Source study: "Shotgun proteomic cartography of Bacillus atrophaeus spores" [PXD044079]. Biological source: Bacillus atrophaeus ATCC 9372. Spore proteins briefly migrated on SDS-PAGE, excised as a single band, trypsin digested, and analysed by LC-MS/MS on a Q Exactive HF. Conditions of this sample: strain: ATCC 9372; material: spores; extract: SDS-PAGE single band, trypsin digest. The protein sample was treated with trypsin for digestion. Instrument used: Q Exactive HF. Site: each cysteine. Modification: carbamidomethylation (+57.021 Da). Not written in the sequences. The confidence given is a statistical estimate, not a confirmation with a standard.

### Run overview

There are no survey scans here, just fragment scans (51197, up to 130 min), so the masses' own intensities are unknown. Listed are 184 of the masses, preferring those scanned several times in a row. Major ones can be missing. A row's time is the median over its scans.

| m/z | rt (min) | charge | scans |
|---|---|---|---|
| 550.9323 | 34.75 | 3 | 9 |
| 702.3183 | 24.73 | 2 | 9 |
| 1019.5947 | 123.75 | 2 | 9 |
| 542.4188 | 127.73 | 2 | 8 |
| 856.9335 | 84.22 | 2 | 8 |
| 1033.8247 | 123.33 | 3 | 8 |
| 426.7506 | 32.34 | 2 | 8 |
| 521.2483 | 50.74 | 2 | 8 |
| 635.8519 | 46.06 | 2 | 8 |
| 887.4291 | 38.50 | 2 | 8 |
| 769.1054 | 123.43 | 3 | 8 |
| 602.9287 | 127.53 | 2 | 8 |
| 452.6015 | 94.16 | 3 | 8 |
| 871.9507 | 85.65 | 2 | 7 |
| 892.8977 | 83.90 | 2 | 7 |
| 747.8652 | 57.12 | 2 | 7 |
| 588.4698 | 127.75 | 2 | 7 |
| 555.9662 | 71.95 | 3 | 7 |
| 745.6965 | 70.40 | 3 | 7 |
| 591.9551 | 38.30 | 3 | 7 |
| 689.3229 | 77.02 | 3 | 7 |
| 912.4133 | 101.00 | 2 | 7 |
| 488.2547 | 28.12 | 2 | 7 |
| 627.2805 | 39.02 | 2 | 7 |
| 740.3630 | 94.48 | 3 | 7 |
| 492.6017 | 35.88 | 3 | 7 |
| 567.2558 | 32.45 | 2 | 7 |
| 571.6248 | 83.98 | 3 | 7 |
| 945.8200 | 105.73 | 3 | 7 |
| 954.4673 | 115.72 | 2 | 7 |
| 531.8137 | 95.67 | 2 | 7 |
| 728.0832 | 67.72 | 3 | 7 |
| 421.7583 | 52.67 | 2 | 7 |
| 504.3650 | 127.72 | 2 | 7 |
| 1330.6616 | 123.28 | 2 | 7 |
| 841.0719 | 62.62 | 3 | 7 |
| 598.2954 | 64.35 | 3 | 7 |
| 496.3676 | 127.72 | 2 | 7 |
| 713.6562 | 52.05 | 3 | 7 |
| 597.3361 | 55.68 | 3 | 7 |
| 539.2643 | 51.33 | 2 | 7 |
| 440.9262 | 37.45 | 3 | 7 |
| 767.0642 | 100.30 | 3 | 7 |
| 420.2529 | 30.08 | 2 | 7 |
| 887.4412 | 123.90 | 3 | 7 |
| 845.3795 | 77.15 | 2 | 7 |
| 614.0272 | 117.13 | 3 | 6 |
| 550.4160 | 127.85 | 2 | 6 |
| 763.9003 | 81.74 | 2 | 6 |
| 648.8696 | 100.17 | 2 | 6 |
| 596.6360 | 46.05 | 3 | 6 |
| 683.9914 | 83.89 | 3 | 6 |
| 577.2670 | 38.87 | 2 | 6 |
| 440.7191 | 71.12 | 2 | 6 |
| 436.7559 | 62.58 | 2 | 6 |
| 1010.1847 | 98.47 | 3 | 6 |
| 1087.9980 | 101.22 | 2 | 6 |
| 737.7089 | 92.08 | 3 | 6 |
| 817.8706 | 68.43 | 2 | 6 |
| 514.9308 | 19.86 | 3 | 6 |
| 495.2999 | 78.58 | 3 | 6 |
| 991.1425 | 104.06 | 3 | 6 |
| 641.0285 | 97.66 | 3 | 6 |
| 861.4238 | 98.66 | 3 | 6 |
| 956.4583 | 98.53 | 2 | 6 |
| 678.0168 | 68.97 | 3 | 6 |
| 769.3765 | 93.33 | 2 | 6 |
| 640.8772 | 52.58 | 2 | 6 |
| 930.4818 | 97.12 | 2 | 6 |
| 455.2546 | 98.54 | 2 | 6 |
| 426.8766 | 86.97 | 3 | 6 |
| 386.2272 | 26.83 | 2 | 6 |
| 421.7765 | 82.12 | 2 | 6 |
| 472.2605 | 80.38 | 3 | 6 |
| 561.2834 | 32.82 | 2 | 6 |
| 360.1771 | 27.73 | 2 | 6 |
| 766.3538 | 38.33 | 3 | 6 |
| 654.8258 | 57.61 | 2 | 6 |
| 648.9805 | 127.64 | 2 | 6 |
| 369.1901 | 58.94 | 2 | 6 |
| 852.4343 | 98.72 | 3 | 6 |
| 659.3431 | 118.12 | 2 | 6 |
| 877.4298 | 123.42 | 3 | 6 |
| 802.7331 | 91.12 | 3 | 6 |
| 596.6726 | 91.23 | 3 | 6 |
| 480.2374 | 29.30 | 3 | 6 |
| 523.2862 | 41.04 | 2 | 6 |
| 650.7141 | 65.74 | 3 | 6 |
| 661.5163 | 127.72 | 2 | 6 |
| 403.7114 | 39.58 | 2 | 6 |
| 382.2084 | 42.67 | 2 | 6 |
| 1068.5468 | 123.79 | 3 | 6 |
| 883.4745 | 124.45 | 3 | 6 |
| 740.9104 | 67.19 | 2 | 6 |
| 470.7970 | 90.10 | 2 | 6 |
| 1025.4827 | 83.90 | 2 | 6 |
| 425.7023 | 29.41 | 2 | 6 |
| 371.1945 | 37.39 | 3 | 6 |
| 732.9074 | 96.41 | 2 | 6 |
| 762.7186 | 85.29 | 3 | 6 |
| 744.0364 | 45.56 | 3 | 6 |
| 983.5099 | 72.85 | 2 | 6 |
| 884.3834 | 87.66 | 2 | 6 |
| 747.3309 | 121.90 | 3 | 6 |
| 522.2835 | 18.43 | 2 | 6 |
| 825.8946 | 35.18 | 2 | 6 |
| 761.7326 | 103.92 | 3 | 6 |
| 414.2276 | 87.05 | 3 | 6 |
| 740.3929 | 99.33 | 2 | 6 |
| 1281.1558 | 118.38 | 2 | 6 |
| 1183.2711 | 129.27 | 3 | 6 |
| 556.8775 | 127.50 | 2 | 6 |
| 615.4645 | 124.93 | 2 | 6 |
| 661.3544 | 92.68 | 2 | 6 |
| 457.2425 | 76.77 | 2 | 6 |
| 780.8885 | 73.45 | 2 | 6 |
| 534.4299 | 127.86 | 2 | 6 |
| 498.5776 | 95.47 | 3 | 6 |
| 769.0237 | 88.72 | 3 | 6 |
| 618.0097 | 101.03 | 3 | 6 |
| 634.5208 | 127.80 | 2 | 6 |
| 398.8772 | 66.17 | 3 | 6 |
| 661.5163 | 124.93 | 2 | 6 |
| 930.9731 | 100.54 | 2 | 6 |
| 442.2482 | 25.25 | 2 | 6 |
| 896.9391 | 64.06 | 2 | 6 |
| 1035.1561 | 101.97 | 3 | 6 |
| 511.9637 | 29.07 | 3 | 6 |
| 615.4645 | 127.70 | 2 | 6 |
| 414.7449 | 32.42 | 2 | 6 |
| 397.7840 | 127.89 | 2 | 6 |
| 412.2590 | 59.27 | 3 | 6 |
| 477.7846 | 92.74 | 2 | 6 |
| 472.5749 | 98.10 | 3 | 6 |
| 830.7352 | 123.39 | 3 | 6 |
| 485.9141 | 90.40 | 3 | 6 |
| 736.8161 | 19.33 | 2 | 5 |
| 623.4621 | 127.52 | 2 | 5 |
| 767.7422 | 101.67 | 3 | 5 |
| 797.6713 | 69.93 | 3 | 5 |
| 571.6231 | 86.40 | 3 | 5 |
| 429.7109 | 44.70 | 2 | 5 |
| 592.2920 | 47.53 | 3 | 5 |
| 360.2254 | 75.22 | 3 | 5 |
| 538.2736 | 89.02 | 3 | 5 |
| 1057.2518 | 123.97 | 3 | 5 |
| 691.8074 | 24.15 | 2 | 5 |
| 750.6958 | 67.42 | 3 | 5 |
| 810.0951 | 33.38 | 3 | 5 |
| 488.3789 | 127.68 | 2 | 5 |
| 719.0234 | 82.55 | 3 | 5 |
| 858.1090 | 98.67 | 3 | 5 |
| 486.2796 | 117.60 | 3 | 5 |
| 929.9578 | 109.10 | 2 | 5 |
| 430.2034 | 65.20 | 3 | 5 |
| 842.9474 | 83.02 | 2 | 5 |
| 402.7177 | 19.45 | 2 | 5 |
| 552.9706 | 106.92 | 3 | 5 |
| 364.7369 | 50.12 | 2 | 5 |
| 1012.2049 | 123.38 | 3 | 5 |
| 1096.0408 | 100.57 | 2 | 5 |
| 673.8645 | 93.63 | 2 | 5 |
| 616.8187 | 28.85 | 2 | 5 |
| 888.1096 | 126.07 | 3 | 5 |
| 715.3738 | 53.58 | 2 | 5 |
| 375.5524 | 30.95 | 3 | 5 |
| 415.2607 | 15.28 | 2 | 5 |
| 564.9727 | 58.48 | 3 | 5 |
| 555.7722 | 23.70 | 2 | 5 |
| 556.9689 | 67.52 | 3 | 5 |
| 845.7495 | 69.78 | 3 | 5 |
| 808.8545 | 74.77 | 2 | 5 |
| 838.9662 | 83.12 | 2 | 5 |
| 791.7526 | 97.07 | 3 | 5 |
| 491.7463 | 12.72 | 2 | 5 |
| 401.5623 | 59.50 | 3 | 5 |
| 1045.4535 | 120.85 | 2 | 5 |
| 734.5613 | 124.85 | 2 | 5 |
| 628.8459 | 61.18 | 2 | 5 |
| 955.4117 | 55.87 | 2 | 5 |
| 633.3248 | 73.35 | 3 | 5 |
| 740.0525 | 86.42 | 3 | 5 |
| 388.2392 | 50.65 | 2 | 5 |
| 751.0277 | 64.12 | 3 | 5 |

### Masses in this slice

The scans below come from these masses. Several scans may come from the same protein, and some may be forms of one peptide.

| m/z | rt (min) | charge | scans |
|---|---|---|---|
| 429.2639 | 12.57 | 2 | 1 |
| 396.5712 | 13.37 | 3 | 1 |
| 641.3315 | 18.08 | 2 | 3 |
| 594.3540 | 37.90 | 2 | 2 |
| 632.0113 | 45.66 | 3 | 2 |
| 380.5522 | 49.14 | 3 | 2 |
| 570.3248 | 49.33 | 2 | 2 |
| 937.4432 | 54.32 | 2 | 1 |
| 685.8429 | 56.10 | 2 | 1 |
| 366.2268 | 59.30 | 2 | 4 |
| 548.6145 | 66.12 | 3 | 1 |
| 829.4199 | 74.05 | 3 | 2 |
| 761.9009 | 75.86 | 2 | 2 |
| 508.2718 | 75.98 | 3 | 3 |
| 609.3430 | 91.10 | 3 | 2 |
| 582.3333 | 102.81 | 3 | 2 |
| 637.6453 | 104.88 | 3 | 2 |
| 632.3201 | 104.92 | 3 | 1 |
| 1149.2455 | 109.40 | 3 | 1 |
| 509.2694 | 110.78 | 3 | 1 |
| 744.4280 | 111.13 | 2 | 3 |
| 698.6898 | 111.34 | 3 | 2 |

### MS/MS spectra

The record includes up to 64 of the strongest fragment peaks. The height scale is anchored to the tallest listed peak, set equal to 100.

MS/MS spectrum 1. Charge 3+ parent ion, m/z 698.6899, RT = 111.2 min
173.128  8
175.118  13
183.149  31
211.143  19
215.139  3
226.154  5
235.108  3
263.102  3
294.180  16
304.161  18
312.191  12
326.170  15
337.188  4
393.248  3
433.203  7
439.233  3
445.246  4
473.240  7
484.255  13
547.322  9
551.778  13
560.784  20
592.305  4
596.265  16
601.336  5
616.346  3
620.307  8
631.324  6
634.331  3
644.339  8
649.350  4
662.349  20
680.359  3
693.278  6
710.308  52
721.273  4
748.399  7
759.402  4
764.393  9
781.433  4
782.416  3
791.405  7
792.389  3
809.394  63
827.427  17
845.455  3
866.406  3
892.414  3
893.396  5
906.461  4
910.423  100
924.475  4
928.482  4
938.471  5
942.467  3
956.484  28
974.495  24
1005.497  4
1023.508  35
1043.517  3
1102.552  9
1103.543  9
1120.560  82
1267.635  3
Potential peptides:
1. EPKPLDFFPLTVNYEER (near certain, 99%)
Source protein: Polyribonucleotide nucleotidyltransferase (pnp, A0ABM5LWP3)
What each peak is:
  175.118 y1+
  304.161 y2+
  433.203 y3+
  596.265 y4+
  710.308 y5+
  910.423 y7+
  1023.508 y8+
  1120.560 y9+
  560.784 y9++
  1267.635 y10+
  680.359 b6+
  827.427 b7+
  974.495 b8+
  693.278 y5-NH3+
  892.414 y7-H2O+
  893.396 y7-NH3+
  1005.497 y8-H2O+
  1102.552 y9-H2O+
  1103.543 y9-NH3+
  551.778 y9-H2O++
  337.188 b3-H2O+
  547.322 b5-H2O+
  662.349 b6-H2O+
  956.484 b8-H2O+
  183.149 internal PL-CO
  211.143 internal PL
  215.139 internal LT
  226.154 internal PK
  235.108 internal DF-CO
  263.102 internal DF
  294.180 internal PLT-H2O
  312.191 internal PLT
  326.170 internal PLD
  473.240 internal PLDF
  620.307 internal PLDFF

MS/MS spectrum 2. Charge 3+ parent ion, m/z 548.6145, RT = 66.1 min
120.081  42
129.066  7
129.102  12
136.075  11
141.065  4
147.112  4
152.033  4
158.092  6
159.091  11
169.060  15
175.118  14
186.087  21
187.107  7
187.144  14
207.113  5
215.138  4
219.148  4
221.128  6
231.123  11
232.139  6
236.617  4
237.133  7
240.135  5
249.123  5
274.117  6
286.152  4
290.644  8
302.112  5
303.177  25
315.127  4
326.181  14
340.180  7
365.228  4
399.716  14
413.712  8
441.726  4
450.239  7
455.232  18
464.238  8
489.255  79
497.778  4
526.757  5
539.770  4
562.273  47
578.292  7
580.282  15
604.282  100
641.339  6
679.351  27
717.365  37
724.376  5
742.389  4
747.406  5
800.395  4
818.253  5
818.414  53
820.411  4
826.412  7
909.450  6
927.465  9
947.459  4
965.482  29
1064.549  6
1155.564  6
Potential peptides:
1. GQEKHVFTIDWAGR (near certain, 99%)
Source protein: Polyribonucleotide nucleotidyltransferase (pnp, A0ABM5LWP3)
What each peak is:
  175.118 y1+
  232.139 y2+
  303.177 y3+
  489.255 y4+
  604.282 y5+
  717.365 y6+
  818.414 y7+
  965.482 y8+
  1064.549 y9+
  186.087 b2+
  315.127 b3+
  580.282 b5+
  290.644 b5++
  679.351 b6+
  340.180 b6++
  826.412 b7+
  413.712 b7++
  927.465 b8+
  464.238 b8++
  1155.564 b10+
  578.292 b10++
  286.152 y3-NH3+
  236.617 y4-NH3++
  800.395 y7-H2O+
  169.060 b2-NH3+
  562.273 b5-H2O+
  909.450 b8-H2O+
  455.232 b8-H2O++
  158.092 a2+
  129.066 internal AG
  187.144 internal TI-CO
  215.138 internal TI
  221.128 internal FT-CO
  237.133 internal HV
  249.123 internal FT
  274.117 internal DW-CO
  302.112 internal DW
  365.228 internal KHV
  120.081 Imm-F
  159.091 Imm-W

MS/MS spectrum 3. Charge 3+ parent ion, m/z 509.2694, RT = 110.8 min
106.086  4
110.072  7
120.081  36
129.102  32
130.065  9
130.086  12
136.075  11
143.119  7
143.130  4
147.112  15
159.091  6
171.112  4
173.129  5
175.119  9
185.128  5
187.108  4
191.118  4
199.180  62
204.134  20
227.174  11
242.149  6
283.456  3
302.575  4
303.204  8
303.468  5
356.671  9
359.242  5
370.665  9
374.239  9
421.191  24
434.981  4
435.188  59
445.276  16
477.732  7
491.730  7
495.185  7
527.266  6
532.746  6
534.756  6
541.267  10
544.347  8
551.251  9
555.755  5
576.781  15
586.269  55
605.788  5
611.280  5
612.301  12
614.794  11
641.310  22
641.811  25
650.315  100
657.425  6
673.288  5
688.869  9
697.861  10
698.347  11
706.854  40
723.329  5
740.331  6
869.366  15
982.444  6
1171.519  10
Potential peptides:
1. LIAFQEEIVAAVGK + a calcium ion in place of two protons (+37.947 Da) (site open) (very likely, 90%)
Source protein: Polyribonucleotide nucleotidyltransferase (pnp, A0ABM5LWP3)
What each peak is:
  147.112 y1+
  204.134 y2+
  303.204 y3+
  374.239 y4+
  544.347 y6+
  657.425 y7+
  541.267 y10++
  614.794 y11++
  650.315 y12++
  706.854 y13++
  227.174 b2+
  445.276 b4+
  740.331 b6+
  869.366 b7+
  982.444 b8+
  129.102 y1-H2O+
  130.086 y1-NH3+
  187.108 y2-NH3+
  532.746 y10-NH3++
  605.788 y11-H2O++
  641.310 y12-H2O++
  641.811 y12-NH3++
  697.861 y13-H2O++
  698.347 y13-NH3++
  199.180 a2+
  143.119 internal VA-CO
  171.112 internal VA
  185.128 internal IA
  242.149 internal VAA
  120.081 Imm-F

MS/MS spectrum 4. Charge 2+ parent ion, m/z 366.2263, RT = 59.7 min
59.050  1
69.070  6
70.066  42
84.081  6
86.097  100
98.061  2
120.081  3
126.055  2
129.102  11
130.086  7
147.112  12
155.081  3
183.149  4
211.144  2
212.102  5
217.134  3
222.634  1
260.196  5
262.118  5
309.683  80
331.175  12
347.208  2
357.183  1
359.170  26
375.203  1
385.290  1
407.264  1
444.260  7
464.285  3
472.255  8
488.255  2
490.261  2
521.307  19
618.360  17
Potential peptides:
1. IPGGFIK (near certain, 99%)
Source protein: Polyribonucleotide nucleotidyltransferase (pnp, A0ABM5LWP3)
What each peak is:
  147.112 y1+
  260.196 y2+
  407.264 y3+
  464.285 y4+
  521.307 y5+
  618.360 y6+
  309.683 y6++
  211.144 b2+
  472.255 b5+
  129.102 y1-H2O+
  130.086 y1-NH3+
  183.149 a2+
  444.260 a5+
  155.081 internal PG
  212.102 internal PGG
  262.118 internal GGF
  359.170 internal PGGF
  375.203 internal GGFI
  70.066 Imm-P
  84.081 Imm-K-NH3
  86.097 Imm-L/I
  120.081 Imm-F

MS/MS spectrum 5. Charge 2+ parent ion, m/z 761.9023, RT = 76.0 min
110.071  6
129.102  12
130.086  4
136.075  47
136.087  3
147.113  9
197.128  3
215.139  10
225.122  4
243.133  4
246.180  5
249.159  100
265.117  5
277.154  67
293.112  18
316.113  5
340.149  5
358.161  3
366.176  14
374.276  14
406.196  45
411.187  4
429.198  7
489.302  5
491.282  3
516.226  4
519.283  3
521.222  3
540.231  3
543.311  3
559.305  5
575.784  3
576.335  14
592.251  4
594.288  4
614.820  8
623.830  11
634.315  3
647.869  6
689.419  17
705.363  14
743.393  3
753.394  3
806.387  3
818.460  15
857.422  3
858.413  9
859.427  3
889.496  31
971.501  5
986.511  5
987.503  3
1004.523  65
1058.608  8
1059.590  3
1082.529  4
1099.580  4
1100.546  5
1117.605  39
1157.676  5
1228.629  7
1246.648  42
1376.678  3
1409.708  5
Potential peptides:
1. LYEIDAELSDKVK (near certain, 99%)
Source protein: Polyribonucleotide nucleotidyltransferase (pnp, A0ABM5LWP3)
What each peak is:
  147.113 y1+
  246.180 y2+
  374.276 y3+
  489.302 y4+
  576.335 y5+
  689.419 y6+
  818.460 y7+
  889.496 y8+
  1004.523 y9+
  1117.605 y10+
  559.305 y10++
  1246.648 y11+
  623.830 y11++
  1409.708 y12+
  705.363 y12++
  277.154 b2+
  406.196 b3+
  519.283 b4+
  1376.678 b12+
  129.102 y1-H2O+
  130.086 y1-NH3+
  986.511 y9-H2O+
  987.503 y9-NH3+
  1228.629 y11-H2O+
  614.820 y11-H2O++
  249.159 a2+
  491.282 a4+
  753.394 parent-NH3++
  215.139 internal EI-CO
  225.122 internal EI-H2O
  243.133 internal EI
  265.117 internal YE-CO
  293.112 internal YE
  316.113 internal DAE
  340.149 internal EID-H2O
  358.161 internal EID
  429.198 internal EIDA
  521.222 internal YEID
  136.075 Imm-Y

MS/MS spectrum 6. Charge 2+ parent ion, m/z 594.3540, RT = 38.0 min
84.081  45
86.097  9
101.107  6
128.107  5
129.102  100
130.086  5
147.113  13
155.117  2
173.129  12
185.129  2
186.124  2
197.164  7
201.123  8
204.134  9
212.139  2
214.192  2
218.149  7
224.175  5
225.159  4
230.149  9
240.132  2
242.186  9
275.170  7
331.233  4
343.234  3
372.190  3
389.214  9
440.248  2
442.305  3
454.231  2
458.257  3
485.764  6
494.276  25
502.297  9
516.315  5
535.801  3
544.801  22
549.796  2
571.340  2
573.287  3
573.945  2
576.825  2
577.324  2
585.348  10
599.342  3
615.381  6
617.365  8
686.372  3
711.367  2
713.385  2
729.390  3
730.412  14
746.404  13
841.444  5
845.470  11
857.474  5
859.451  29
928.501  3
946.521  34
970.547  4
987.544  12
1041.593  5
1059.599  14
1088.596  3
Potential peptides:
1. KLTVETGQLAK (near certain, 99%)
Source protein: Polyribonucleotide nucleotidyltransferase (pnp, A0ABM5LWP3)
What each peak is:
  147.113 y1+
  218.149 y2+
  331.233 y3+
  516.315 y5+
  617.365 y6+
  746.404 y7+
  845.470 y8+
  946.521 y9+
  1059.599 y10+
  242.186 b2+
  343.234 b3+
  442.305 b4+
  571.340 b5+
  857.474 b8+
  970.547 b9+
  1041.593 b10+
  129.102 y1-H2O+
  130.086 y1-NH3+
  201.123 y2-NH3+
  928.501 y9-H2O+
  224.175 b2-H2O+
  225.159 b2-NH3+
  101.107 a1+
  214.192 a2+
  585.348 parent-H2O++
  84.081 Imm-K-NH3
  86.097 Imm-L/I
Probably co-isolated: VTKEDIINAGK [z=2] - y2+ 204.134, y3+ 275.170, y4+ 389.214, b4+ 458.257, y5+ 502.297, b5+ 573.287, y6+ 615.381, b6+ 686.372, y7+ 730.412, y8+ 859.451, y9+ 987.544, y10+ 1088.596

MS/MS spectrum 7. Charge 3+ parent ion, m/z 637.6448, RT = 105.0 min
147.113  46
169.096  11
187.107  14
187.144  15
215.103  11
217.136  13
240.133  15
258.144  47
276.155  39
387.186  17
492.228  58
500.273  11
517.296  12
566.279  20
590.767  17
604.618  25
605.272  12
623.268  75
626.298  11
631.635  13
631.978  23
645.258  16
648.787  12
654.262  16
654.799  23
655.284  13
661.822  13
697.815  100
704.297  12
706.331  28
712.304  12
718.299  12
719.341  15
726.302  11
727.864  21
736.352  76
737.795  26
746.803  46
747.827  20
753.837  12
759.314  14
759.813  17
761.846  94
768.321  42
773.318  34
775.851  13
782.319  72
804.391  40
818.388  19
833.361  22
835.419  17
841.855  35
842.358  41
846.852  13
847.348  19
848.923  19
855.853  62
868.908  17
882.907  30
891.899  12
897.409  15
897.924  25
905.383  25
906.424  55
Potential peptides:
1. VDNQFIINPTVDQLEK with a calcium ion in place of two protons (+37.947 Da); the site is not settled (toss-up, 40%)
2. something else (toss-up, 60%)
Source protein: Polyribonucleotide nucleotidyltransferase (pnp, A0ABM5LWP3), if the peptide is right
What each peak is:
  147.113 y1+
  276.155 y2+
  517.296 y4+
  727.864 y12++
  566.279 y14+++
  906.424 y15++
  604.618 y15+++
  215.103 b2+
  258.144 y2-H2O+
  500.273 y4-NH3+
  187.107 a2+
  631.635 parent-H2O+++

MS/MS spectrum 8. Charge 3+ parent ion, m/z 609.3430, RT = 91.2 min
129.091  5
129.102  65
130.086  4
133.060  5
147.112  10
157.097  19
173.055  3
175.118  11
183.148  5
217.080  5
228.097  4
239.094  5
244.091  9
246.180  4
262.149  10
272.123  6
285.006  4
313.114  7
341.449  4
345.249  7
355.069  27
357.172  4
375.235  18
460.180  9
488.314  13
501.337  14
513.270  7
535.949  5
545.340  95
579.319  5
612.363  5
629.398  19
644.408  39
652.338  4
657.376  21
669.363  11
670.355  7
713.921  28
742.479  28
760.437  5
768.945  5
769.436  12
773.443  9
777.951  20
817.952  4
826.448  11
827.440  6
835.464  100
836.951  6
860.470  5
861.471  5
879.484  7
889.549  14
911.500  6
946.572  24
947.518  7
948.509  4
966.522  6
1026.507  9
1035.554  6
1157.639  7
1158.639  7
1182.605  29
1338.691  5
Potential peptides:
1. GVDQIRPLSSEVGILSR (near certain, 99%)
Source protein: Polyribonucleotide nucleotidyltransferase (pnp, A0ABM5LWP3)
What each peak is:
  175.118 y1+
  262.149 y2+
  375.235 y3+
  488.314 y4+
  545.340 y5+
  644.408 y6+
  773.443 y7+
  860.470 y8+
  947.518 y9+
  1157.639 y11+
  579.319 y11++
  657.376 y12++
  713.921 y13++
  777.951 y14++
  835.464 y15++
  157.097 b2+
  272.123 b3+
  513.270 b5+
  669.363 b6+
  879.484 b8+
  966.522 b9+
  1182.605 b11+
  1338.691 b13+
  826.448 b16++
  768.945 y14-H2O++
  769.436 y14-NH3++
  652.338 b6-NH3+
  948.509 b9-H2O+
  1035.554 b10-H2O+
  817.952 b16-NH3++
  129.102 a2+
  217.080 internal SE
  244.091 internal DQ
  357.172 internal DQI
  861.471 y8+ M+1
  1158.639 y11+ M+1

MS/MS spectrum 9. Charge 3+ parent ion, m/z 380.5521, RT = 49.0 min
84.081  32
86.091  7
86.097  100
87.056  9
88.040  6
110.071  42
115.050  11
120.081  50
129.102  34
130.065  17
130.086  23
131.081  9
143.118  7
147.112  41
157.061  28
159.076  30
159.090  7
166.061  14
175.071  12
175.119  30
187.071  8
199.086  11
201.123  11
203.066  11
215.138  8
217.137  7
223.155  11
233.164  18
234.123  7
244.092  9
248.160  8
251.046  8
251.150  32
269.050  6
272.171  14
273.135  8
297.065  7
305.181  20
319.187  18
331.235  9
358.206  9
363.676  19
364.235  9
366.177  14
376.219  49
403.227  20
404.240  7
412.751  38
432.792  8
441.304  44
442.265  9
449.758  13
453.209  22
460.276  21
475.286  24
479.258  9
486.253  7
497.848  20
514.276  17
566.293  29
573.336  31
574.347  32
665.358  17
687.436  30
Potential peptides:
1. SDIHLVVAGTK (near certain, 99%)
Source protein: Polyribonucleotide nucleotidyltransferase (pnp, A0ABM5LWP3)
What each peak is:
  147.112 y1+
  248.160 y2+
  305.181 y3+
  376.219 y4+
  475.286 y5+
  574.347 y6+
  687.436 y7+
  412.751 y8++
  203.066 b2+
  453.209 b4+
  566.293 b5+
  665.358 b6+
  129.102 y1-H2O+
  130.086 y1-NH3+
  358.206 y4-H2O+
  404.240 y8-NH3++
  175.071 a2+
  131.081 internal GT-CO
  159.076 internal GT
  223.155 internal IH-CO
  251.150 internal IH
  364.235 internal IHL
  366.177 internal DIH
  479.258 internal DIHL
  84.081 Imm-K-NH3
  86.097 Imm-L/I
  88.040 Imm-D
  110.071 Imm-H

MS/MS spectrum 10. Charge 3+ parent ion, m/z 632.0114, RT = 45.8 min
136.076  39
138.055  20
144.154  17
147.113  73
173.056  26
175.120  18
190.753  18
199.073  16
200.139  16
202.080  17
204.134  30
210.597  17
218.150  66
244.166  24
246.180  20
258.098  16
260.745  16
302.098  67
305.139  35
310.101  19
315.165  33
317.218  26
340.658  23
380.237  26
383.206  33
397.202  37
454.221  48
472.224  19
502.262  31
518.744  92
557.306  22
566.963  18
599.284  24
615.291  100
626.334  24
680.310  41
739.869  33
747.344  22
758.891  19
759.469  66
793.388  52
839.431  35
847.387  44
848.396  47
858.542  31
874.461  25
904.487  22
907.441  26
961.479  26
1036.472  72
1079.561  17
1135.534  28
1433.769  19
Potential peptides:
1. HAREDAINEVKNTVVAK (near certain, 99%)
Source protein: Polyribonucleotide nucleotidyltransferase (pnp, A0ABM5LWP3)
What each peak is:
  147.113 y1+
  218.150 y2+
  317.218 y3+
  759.469 y7+
  380.237 y7++
  858.542 y8+
  305.139 b5++
  680.310 b6+
  340.658 b6++
  793.388 b7+
  397.202 b7++
  907.441 b8+
  454.221 b8++
  1036.472 b9+
  518.744 b9++
  1135.534 b10+
  739.869 b13++
  874.461 b16++
  200.139 y2-H2O+
  626.334 parent-NH3+++
  315.165 internal NTV

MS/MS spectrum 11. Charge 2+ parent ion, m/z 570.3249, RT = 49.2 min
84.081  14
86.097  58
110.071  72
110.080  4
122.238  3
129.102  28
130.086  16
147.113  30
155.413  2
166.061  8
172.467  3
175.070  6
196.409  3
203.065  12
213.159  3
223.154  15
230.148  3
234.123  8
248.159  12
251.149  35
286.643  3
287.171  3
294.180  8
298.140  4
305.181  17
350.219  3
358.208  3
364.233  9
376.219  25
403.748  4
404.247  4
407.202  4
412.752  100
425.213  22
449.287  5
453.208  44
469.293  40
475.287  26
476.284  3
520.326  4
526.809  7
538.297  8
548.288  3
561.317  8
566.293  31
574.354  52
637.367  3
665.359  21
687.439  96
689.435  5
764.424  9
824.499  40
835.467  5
Same neutral mass as scan 9, at another charge and at about the same time. Shared peaks include scan 9's y1+, y2+, y3+, y4+, y5+, y6+, y7+ and y8++.
Potential peptides:
1. SDIHLVVAGTK (near certain, 99%)
Source protein: Polyribonucleotide nucleotidyltransferase (pnp, A0ABM5LWP3)
What each peak is:
  147.113 y1+
  248.159 y2+
  305.181 y3+
  376.219 y4+
  475.287 y5+
  574.354 y6+
  687.439 y7+
  824.499 y8+
  412.752 y8++
  469.293 y9++
  526.809 y10++
  203.065 b2+
  453.208 b4+
  566.293 b5+
  665.359 b6+
  764.424 b7+
  835.467 b8+
  129.102 y1-H2O+
  130.086 y1-NH3+
  230.148 y2-H2O+
  287.171 y3-H2O+
  358.208 y4-H2O+
  403.748 y8-H2O++
  298.140 b3-H2O+
  548.288 b5-H2O+
  175.070 a2+
  425.213 a4+
  538.297 a5+
  637.367 a6+
  561.317 parent-H2O++
  213.159 internal LV
  223.154 internal IH-CO
  251.149 internal IH
  350.219 internal HLV
  364.233 internal IHL
  449.287 internal HLVV
  84.081 Imm-K-NH3
  86.097 Imm-L/I
  110.071 Imm-H

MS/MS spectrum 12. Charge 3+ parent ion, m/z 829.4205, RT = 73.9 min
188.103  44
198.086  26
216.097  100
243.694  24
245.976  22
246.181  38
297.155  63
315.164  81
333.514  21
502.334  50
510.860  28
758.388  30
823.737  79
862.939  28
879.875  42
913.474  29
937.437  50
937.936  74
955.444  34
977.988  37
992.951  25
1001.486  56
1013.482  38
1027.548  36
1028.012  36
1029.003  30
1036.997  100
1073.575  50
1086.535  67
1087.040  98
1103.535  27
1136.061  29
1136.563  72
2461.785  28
Potential peptides:
1. NTVVAKFEEEEHDDDIIKQVK (very likely, 90%)
Source protein: Polyribonucleotide nucleotidyltransferase (pnp, A0ABM5LWP3)
What each peak is:
  246.181 y2+
  502.334 y4+
  1073.575 y9+
  937.437 y15++
  1001.486 y16++
  1036.997 y17++
  1086.535 y18++
  1136.061 y19++
  216.097 b2+
  315.164 b3+
  879.875 b15++
  992.951 b17++
  1028.012 y17-H2O++
  198.086 b2-H2O+
  297.155 b3-H2O+
  188.103 a2+
  823.737 parent-NH3+++
  937.936 y15++ M+1
  1087.040 y18++ M+1
  1136.563 y19++ M+1

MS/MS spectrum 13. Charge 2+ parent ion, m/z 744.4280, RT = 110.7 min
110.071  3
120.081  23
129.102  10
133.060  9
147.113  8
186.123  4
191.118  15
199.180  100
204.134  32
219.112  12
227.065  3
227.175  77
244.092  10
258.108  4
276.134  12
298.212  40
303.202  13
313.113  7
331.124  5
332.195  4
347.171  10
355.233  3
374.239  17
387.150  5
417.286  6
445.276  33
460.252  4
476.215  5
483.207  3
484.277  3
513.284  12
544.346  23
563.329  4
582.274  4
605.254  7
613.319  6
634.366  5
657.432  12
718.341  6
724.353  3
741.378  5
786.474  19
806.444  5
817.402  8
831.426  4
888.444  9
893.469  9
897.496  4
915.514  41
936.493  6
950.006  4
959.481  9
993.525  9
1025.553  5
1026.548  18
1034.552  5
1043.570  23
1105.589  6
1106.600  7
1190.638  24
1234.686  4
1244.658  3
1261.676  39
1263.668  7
Against scan 3, the neutral mass is about 37.94 Da lighter. Shared peaks include that scan's b2+, b4+, y1+, y2+, y3+, y4+, y6+ and y7+. Moved by the same mass: that scan's b7+ to 831.426.
Potential peptides:
1. LIAFQEEIVAAVGK (near certain, 99%)
Source protein: Polyribonucleotide nucleotidyltransferase (pnp, A0ABM5LWP3)
What each peak is:
  147.113 y1+
  204.134 y2+
  303.202 y3+
  374.239 y4+
  544.346 y6+
  657.432 y7+
  786.474 y8+
  915.514 y9+
  1190.638 y11+
  1261.676 y12+
  227.175 b2+
  298.212 b3+
  445.276 b4+
  831.426 b7+
  1043.570 b9+
  129.102 y1-H2O+
  186.123 y2-H2O+
  897.496 y9-H2O+
  513.284 y10-H2O++
  1244.658 y12-NH3+
  1026.548 b9-NH3+
  199.180 a2+
  417.286 a4+
  191.118 internal AF-CO
  219.112 internal AF
  258.108 internal QE
  276.134 internal FQ
  332.195 internal IAF
  347.171 internal AFQ
  355.233 internal IVAA
  387.150 internal QEE
  460.252 internal IAFQ
  476.215 internal AFQE
  120.081 Imm-F

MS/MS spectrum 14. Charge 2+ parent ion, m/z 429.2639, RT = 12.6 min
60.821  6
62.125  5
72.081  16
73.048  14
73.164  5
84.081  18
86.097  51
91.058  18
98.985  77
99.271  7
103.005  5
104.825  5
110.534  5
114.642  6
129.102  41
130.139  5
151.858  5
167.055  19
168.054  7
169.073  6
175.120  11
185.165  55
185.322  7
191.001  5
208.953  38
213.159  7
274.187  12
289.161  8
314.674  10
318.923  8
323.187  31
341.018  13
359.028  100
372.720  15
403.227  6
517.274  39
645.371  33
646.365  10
Potential peptides:
1. LVKNEVR (near certain, 99%)
Source protein: Polyribonucleotide nucleotidyltransferase (pnp, A0ABM5LWP3)
What each peak is:
  175.120 y1+
  274.187 y2+
  403.227 y3+
  517.274 y4+
  645.371 y5+
  323.187 y5++
  372.720 y6++
  213.159 b2+
  314.674 y5-NH3++
  185.165 a2+
  72.081 Imm-V
  84.081 Imm-K-NH3
  86.097 Imm-L/I

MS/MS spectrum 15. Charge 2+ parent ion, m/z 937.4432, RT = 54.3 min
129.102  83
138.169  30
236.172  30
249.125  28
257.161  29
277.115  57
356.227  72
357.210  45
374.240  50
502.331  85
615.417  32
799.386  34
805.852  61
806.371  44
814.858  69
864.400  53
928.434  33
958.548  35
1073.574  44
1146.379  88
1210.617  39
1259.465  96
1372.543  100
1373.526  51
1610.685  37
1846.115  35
Potential peptides:
1. FEEEEHDDDIIKQVK (near certain, 99%)
Source protein: Polyribonucleotide nucleotidyltransferase (pnp, A0ABM5LWP3)
What each peak is:
  374.240 y3+
  502.331 y4+
  615.417 y5+
  958.548 y8+
  1073.574 y9+
  799.386 y13++
  277.115 b2+
  1146.379 b9+
  1259.465 b10+
  1372.543 b11+
  814.858 b13++
  864.400 b14++
  129.102 y1-H2O+
  356.227 y3-H2O+
  357.210 y3-NH3+
  1610.685 b13-H2O+
  805.852 b13-H2O++
  249.125 a2+
  928.434 parent-H2O++
  257.161 internal KQ

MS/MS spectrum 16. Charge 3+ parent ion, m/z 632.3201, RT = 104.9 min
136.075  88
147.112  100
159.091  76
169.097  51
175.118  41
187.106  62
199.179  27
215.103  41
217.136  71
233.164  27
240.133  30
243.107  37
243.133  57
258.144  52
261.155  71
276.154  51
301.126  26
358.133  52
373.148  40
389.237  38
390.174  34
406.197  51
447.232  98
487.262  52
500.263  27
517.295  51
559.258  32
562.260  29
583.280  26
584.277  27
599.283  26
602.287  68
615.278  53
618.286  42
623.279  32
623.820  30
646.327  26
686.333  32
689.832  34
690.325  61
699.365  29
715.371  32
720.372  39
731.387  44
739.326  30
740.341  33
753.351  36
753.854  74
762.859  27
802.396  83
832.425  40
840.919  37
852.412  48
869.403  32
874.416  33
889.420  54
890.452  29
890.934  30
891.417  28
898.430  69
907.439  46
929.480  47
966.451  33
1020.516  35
Potential peptides: no reliable match

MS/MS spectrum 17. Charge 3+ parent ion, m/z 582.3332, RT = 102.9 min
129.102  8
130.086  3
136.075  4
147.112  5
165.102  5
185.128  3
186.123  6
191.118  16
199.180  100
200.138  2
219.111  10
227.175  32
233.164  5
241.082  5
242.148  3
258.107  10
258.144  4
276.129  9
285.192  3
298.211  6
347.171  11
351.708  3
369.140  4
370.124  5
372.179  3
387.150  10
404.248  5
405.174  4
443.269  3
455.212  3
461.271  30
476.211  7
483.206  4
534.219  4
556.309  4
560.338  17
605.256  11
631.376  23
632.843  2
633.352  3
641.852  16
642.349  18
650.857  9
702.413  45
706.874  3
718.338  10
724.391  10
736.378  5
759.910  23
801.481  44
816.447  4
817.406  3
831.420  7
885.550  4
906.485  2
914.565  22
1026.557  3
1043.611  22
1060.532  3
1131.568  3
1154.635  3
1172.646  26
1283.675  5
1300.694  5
Relative to scan 13, the neutral mass is about 257.14 Da heavier. Shared peaks include that scan's b2+, b3+, b7+ and y1+. Moved by the same mass: scan 13's y2+ to 461.271 (y4+ here), y3+ to 560.338 (y5+ here), y4+ to 631.376 (y6+ here), y6+ to 801.481 (y8+ here), y7+ to 914.565 (y9+ here).
Potential peptides:
1. LIAFQEEIVAAVGKEK (near certain, 99%)
Source protein: Polyribonucleotide nucleotidyltransferase (pnp, A0ABM5LWP3)
What each peak is:
  147.112 y1+
  404.248 y3+
  461.271 y4+
  560.338 y5+
  631.376 y6+
  702.413 y7+
  351.708 y7++
  801.481 y8+
  914.565 y9+
  1043.611 y10+
  1172.646 y11+
  1300.694 y12+
  650.857 y12++
  724.391 y13++
  759.910 y14++
  816.447 y15++
  227.175 b2+
  298.211 b3+
  831.420 b7+
  129.102 y1-H2O+
  130.086 y1-NH3+
  258.144 y2-H2O+
  1154.635 y11-H2O+
  1283.675 y12-NH3+
  641.852 y12-H2O++
  642.349 y12-NH3++
  556.309 b5-NH3+
  1026.557 b9-NH3+
  199.180 a2+
  185.128 internal IA
  186.123 internal GK
  191.118 internal AF-CO
  219.111 internal AF
  242.148 internal VAA
  258.107 internal QE
  285.192 internal VGK
  347.171 internal AFQ
  369.140 internal QEE-H2O
  387.150 internal QEE
  405.174 internal FQE
  476.211 internal AFQE
  534.219 internal FQEE

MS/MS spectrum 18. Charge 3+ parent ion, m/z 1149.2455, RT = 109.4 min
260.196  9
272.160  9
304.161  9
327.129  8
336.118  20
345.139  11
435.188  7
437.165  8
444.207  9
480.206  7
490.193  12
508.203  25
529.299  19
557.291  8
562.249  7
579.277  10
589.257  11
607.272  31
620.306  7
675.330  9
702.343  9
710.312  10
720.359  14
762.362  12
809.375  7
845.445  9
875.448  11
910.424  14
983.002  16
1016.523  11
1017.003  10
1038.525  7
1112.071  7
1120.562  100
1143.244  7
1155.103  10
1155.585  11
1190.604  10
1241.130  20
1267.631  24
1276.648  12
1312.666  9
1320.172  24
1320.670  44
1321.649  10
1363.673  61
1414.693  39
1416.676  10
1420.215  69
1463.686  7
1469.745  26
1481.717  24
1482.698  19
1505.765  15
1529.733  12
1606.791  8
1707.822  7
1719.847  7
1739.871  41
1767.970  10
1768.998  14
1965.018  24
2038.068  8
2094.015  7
Against scan 1, the neutral mass is about 1351.67 Da heavier. Recurring here: scan 1's y2+, y5+, y7+, y9+ and y10+.
Potential peptides:
1. YGDTAVLSSATASKEPKPLDFFPLTVNYEER (near certain, 99%)
Source protein: Polyribonucleotide nucleotidyltransferase (pnp, A0ABM5LWP3)
What each peak is:
  304.161 y2+
  710.312 y5+
  809.375 y6+
  910.424 y7+
  1120.562 y9+
  1267.631 y10+
  1414.693 y11+
  1529.733 y12+
  1739.871 y14+
  1965.018 y16+
  983.002 y16++
  2094.015 y17+
  1155.103 y19++
  1190.604 y20++
  1241.130 y21++
  1276.648 y22++
  1320.172 y23++
  1363.673 y24++
  1420.215 y25++
  1469.745 y26++
  336.118 b3+
  437.165 b4+
  508.203 b5+
  607.272 b6+
  720.359 b7+
  1481.717 b15+
  1016.523 b20++
  1038.525 y17-H2O++
  490.193 b5-H2O+
  589.257 b6-H2O+
  702.343 b7-H2O+
  1463.686 b15-H2O+
  480.206 a5+
  579.277 a6+
  1143.244 parent-H2O+++
  272.160 internal TAV
  345.139 internal GDTA
  620.306 internal PLDFF
  1320.670 y23++ M+1

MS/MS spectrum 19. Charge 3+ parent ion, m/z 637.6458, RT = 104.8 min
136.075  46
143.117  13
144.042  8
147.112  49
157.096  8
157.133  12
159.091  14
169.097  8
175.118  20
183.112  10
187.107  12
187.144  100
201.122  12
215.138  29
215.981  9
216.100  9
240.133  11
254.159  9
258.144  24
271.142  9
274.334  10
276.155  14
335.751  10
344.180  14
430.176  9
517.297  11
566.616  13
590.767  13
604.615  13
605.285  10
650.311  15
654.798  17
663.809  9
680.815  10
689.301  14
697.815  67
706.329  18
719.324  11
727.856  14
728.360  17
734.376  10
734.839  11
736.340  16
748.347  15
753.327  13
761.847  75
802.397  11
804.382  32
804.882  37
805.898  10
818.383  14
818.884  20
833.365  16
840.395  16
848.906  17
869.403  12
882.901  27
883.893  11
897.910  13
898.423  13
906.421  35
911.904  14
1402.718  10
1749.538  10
Potential peptides:
1. VDNQFIINPTVDQLEK and a potassium ion in place of a proton (+37.956 Da), position not fixed by the fragments (long shot, 30%)
2. something else (likely, 70%)
Source protein: Polyribonucleotide nucleotidyltransferase (pnp, A0ABM5LWP3), if the peptide is right
What each peak is:
  147.112 y1+
  276.155 y2+
  517.297 y4+
  727.856 y12++
  848.906 y14++
  906.421 y15++
  604.615 y15+++
  258.144 y2-H2O+
  840.395 y14-NH3++
  897.910 y15-NH3++
  187.107 a2+
  728.360 y12++ M+1

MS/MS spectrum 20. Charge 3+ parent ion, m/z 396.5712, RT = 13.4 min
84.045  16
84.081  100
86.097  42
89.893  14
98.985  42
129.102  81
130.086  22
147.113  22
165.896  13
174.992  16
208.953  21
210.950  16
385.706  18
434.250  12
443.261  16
Potential peptides:
1. KLTVETGQLAK (toss-up, 60%)
2. something else (toss-up, 40%)
Source protein: Polyribonucleotide nucleotidyltransferase (pnp, A0ABM5LWP3), if the peptide is right
What each peak is:
  147.113 y1+
  129.102 y1-H2O+
  130.086 y1-NH3+
  84.045 Imm-E-H2O
  84.081 Imm-K-NH3
  86.097 Imm-L/I

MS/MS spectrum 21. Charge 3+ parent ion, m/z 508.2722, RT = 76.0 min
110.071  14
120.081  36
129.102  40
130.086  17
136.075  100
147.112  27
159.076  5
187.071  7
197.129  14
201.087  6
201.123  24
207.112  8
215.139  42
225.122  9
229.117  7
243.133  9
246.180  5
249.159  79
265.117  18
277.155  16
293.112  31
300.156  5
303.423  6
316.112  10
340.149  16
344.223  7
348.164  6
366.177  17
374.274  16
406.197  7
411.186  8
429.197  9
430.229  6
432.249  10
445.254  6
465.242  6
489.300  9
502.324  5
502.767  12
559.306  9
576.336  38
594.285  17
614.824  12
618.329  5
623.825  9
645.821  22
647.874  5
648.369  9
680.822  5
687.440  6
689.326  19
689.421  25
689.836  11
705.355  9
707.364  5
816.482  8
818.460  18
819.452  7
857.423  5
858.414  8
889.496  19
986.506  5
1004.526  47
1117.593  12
The same neutral mass as scan 5, in a different charge state and at about the same time. The peaks in common include that scan's y5+, y6+, y7+, y8+, y9+, y10+, y10++ and y11++.
Potential peptides:
1. LYEIDAELSDKVK (near certain, 99%)
Source protein: Polyribonucleotide nucleotidyltransferase (pnp, A0ABM5LWP3)
What each peak is:
  147.112 y1+
  246.180 y2+
  374.274 y3+
  489.300 y4+
  576.336 y5+
  689.421 y6+
  818.460 y7+
  889.496 y8+
  445.254 y8++
  1004.526 y9+
  502.767 y9++
  1117.593 y10+
  559.306 y10++
  623.825 y11++
  277.155 b2+
  406.197 b3+
  705.355 b6+
  129.102 y1-H2O+
  130.086 y1-NH3+
  986.506 y9-H2O+
  614.824 y11-H2O++
  249.159 a2+
  159.076 internal DA-CO
  187.071 internal DA
  201.087 internal AE
  201.123 internal LS
  215.139 internal EI-CO
  225.122 internal EI-H2O
  229.117 internal ID
  243.133 internal EI
  265.117 internal YE-CO
  293.112 internal YE
  300.156 internal IDA
  316.112 internal DAE
  429.197 internal EIDA
  430.229 internal SDKV
  136.075 Imm-Y

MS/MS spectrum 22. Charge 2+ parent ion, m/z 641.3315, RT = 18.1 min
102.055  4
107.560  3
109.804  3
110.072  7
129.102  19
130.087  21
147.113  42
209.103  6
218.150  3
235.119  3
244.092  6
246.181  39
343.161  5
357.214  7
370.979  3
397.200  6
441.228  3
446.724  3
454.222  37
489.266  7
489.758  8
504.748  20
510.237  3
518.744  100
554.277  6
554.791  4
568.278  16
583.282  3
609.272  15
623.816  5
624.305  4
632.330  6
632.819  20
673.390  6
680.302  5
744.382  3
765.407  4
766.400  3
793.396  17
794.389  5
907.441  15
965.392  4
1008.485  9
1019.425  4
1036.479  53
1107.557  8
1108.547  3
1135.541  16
Against scan 10, the neutral mass is about 612.36 Da lighter. The peaks in common include scan 10's b7+, b7++, b8+, b8++, b9+, b9++, b10+ and y1+. Shifted by that mass, divided by the ion's charge: that scan's b16++ to 568.278 (b10++ here), y8+ to 246.181 (y2+ here).
Potential peptides:
1. HAREDAINEVK (near certain, 99%)
Source protein: Polyribonucleotide nucleotidyltransferase (pnp, A0ABM5LWP3)
What each peak is:
  147.113 y1+
  246.181 y2+
  489.266 y4+
  673.390 y6+
  209.103 b2+
  609.272 b5+
  793.396 b7+
  397.200 b7++
  907.441 b8+
  454.222 b8++
  1036.479 b9+
  518.744 b9++
  1135.541 b10+
  568.278 b10++
  129.102 y1-H2O+
  130.087 y1-NH3+
  357.214 y3-H2O+
  1008.485 a9+
  1107.557 a10+
  632.330 parent-H2O++
  632.819 parent-NH3++
  244.092 internal NE
  343.161 internal NEV
  102.055 Imm-E
  110.072 Imm-H

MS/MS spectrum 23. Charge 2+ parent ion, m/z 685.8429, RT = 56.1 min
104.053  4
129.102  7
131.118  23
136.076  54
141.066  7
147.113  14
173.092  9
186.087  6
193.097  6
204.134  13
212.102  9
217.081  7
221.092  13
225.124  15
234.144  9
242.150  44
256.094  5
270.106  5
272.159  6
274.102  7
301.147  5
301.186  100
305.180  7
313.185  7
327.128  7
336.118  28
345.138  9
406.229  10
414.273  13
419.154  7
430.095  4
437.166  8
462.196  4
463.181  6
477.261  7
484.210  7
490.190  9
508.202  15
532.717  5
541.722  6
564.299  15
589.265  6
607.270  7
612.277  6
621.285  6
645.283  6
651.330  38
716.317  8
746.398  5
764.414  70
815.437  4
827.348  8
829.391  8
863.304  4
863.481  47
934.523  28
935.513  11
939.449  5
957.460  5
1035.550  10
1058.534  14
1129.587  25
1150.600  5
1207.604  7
Against scan 18, this peptide measures about 2075.04 Da lighter. Shared peaks include that scan's b3+, b4+, b5+ and b6+.
Potential peptides:
1. YGDTAVLSSATASK (near certain, 99%)
Source protein: Polyribonucleotide nucleotidyltransferase (pnp, A0ABM5LWP3)
What each peak is:
  147.113 y1+
  234.144 y2+
  305.180 y3+
  406.229 y4+
  477.261 y5+
  564.299 y6+
  651.330 y7+
  764.414 y8+
  863.481 y9+
  934.523 y10+
  1150.600 y12+
  1207.604 y13+
  221.092 b2+
  336.118 b3+
  437.166 b4+
  508.202 b5+
  607.270 b6+
  129.102 y1-H2O+
  746.398 y8-H2O+
  419.154 b4-H2O+
  490.190 b5-H2O+
  589.265 b6-H2O+
  193.097 a2+
  173.092 internal TA
  217.081 internal DT
  256.094 internal GDT-H2O
  272.159 internal TAV
  274.102 internal GDT
  345.138 internal GDTA
  136.076 Imm-Y
Probably co-isolated: LQAGGESSNIIPGK [z=2] - y2+ 204.134, b2+ 242.150, y3+ 301.186, b3+ 313.185, y4+ 414.273, b10+ 957.460, y12+ 1129.587

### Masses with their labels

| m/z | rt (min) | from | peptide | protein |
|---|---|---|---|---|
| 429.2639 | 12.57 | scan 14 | LVKNEVR | pnp |
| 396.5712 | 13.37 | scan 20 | KLTVETGQLAK (uncertain) | pnp, if the peptide is right |
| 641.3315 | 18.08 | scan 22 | HAREDAINEVK | pnp |
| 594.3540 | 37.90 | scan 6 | KLTVETGQLAK | pnp |
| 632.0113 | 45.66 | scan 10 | HAREDAINEVKNTVVAK | pnp |
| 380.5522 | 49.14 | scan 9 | SDIHLVVAGTK | pnp |
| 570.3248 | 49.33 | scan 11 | SDIHLVVAGTK | pnp |
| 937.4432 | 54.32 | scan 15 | FEEEEHDDDIIKQVK | pnp |
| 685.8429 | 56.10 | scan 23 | YGDTAVLSSATASK | pnp |
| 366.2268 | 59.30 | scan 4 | IPGGFIK | pnp |
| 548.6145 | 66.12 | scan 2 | GQEKHVFTIDWAGR | pnp |
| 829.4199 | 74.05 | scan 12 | NTVVAKFEEEEHDDDIIKQVK | pnp |
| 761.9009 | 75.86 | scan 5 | LYEIDAELSDKVK | pnp |
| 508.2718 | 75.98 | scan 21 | LYEIDAELSDKVK | pnp |
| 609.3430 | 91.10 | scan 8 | GVDQIRPLSSEVGILSR | pnp |
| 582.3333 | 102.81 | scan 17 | LIAFQEEIVAAVGKEK | pnp |
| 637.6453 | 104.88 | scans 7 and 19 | VDNQFIINPTVDQLEK, carrying a calcium ion in place of two protons (+37.947 Da) at an undetermined site (only a guess) | pnp, if the peptide is right |
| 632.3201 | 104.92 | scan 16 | not assigned | - |
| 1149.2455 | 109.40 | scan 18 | YGDTAVLSSATASKEPKPLDFFPLTVNYEER | pnp |
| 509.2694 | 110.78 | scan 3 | LIAFQEEIVAAVGK and a calcium ion in place of two protons (+37.947 Da), position not fixed by the fragments | pnp |
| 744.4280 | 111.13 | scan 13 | LIAFQEEIVAAVGK | pnp |
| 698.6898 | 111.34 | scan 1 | EPKPLDFFPLTVNYEER | pnp |

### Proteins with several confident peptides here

- Scans 1, 2, 3, 4, 5, 6, 8, 9, 10, 11, 12, 13, 14, 15, 17, 18, 21, 22 and 23: 16 peptides of Polyribonucleotide nucleotidyltransferase (pnp, A0ABM5LWP3). These scans cover residues 2-26, 36-66, 73-79, 173-183, 215-230, 235-247, 264-295, 301-307 and 321-337 of its 705 residues. Scans 7, 19 and 20 may belong here too.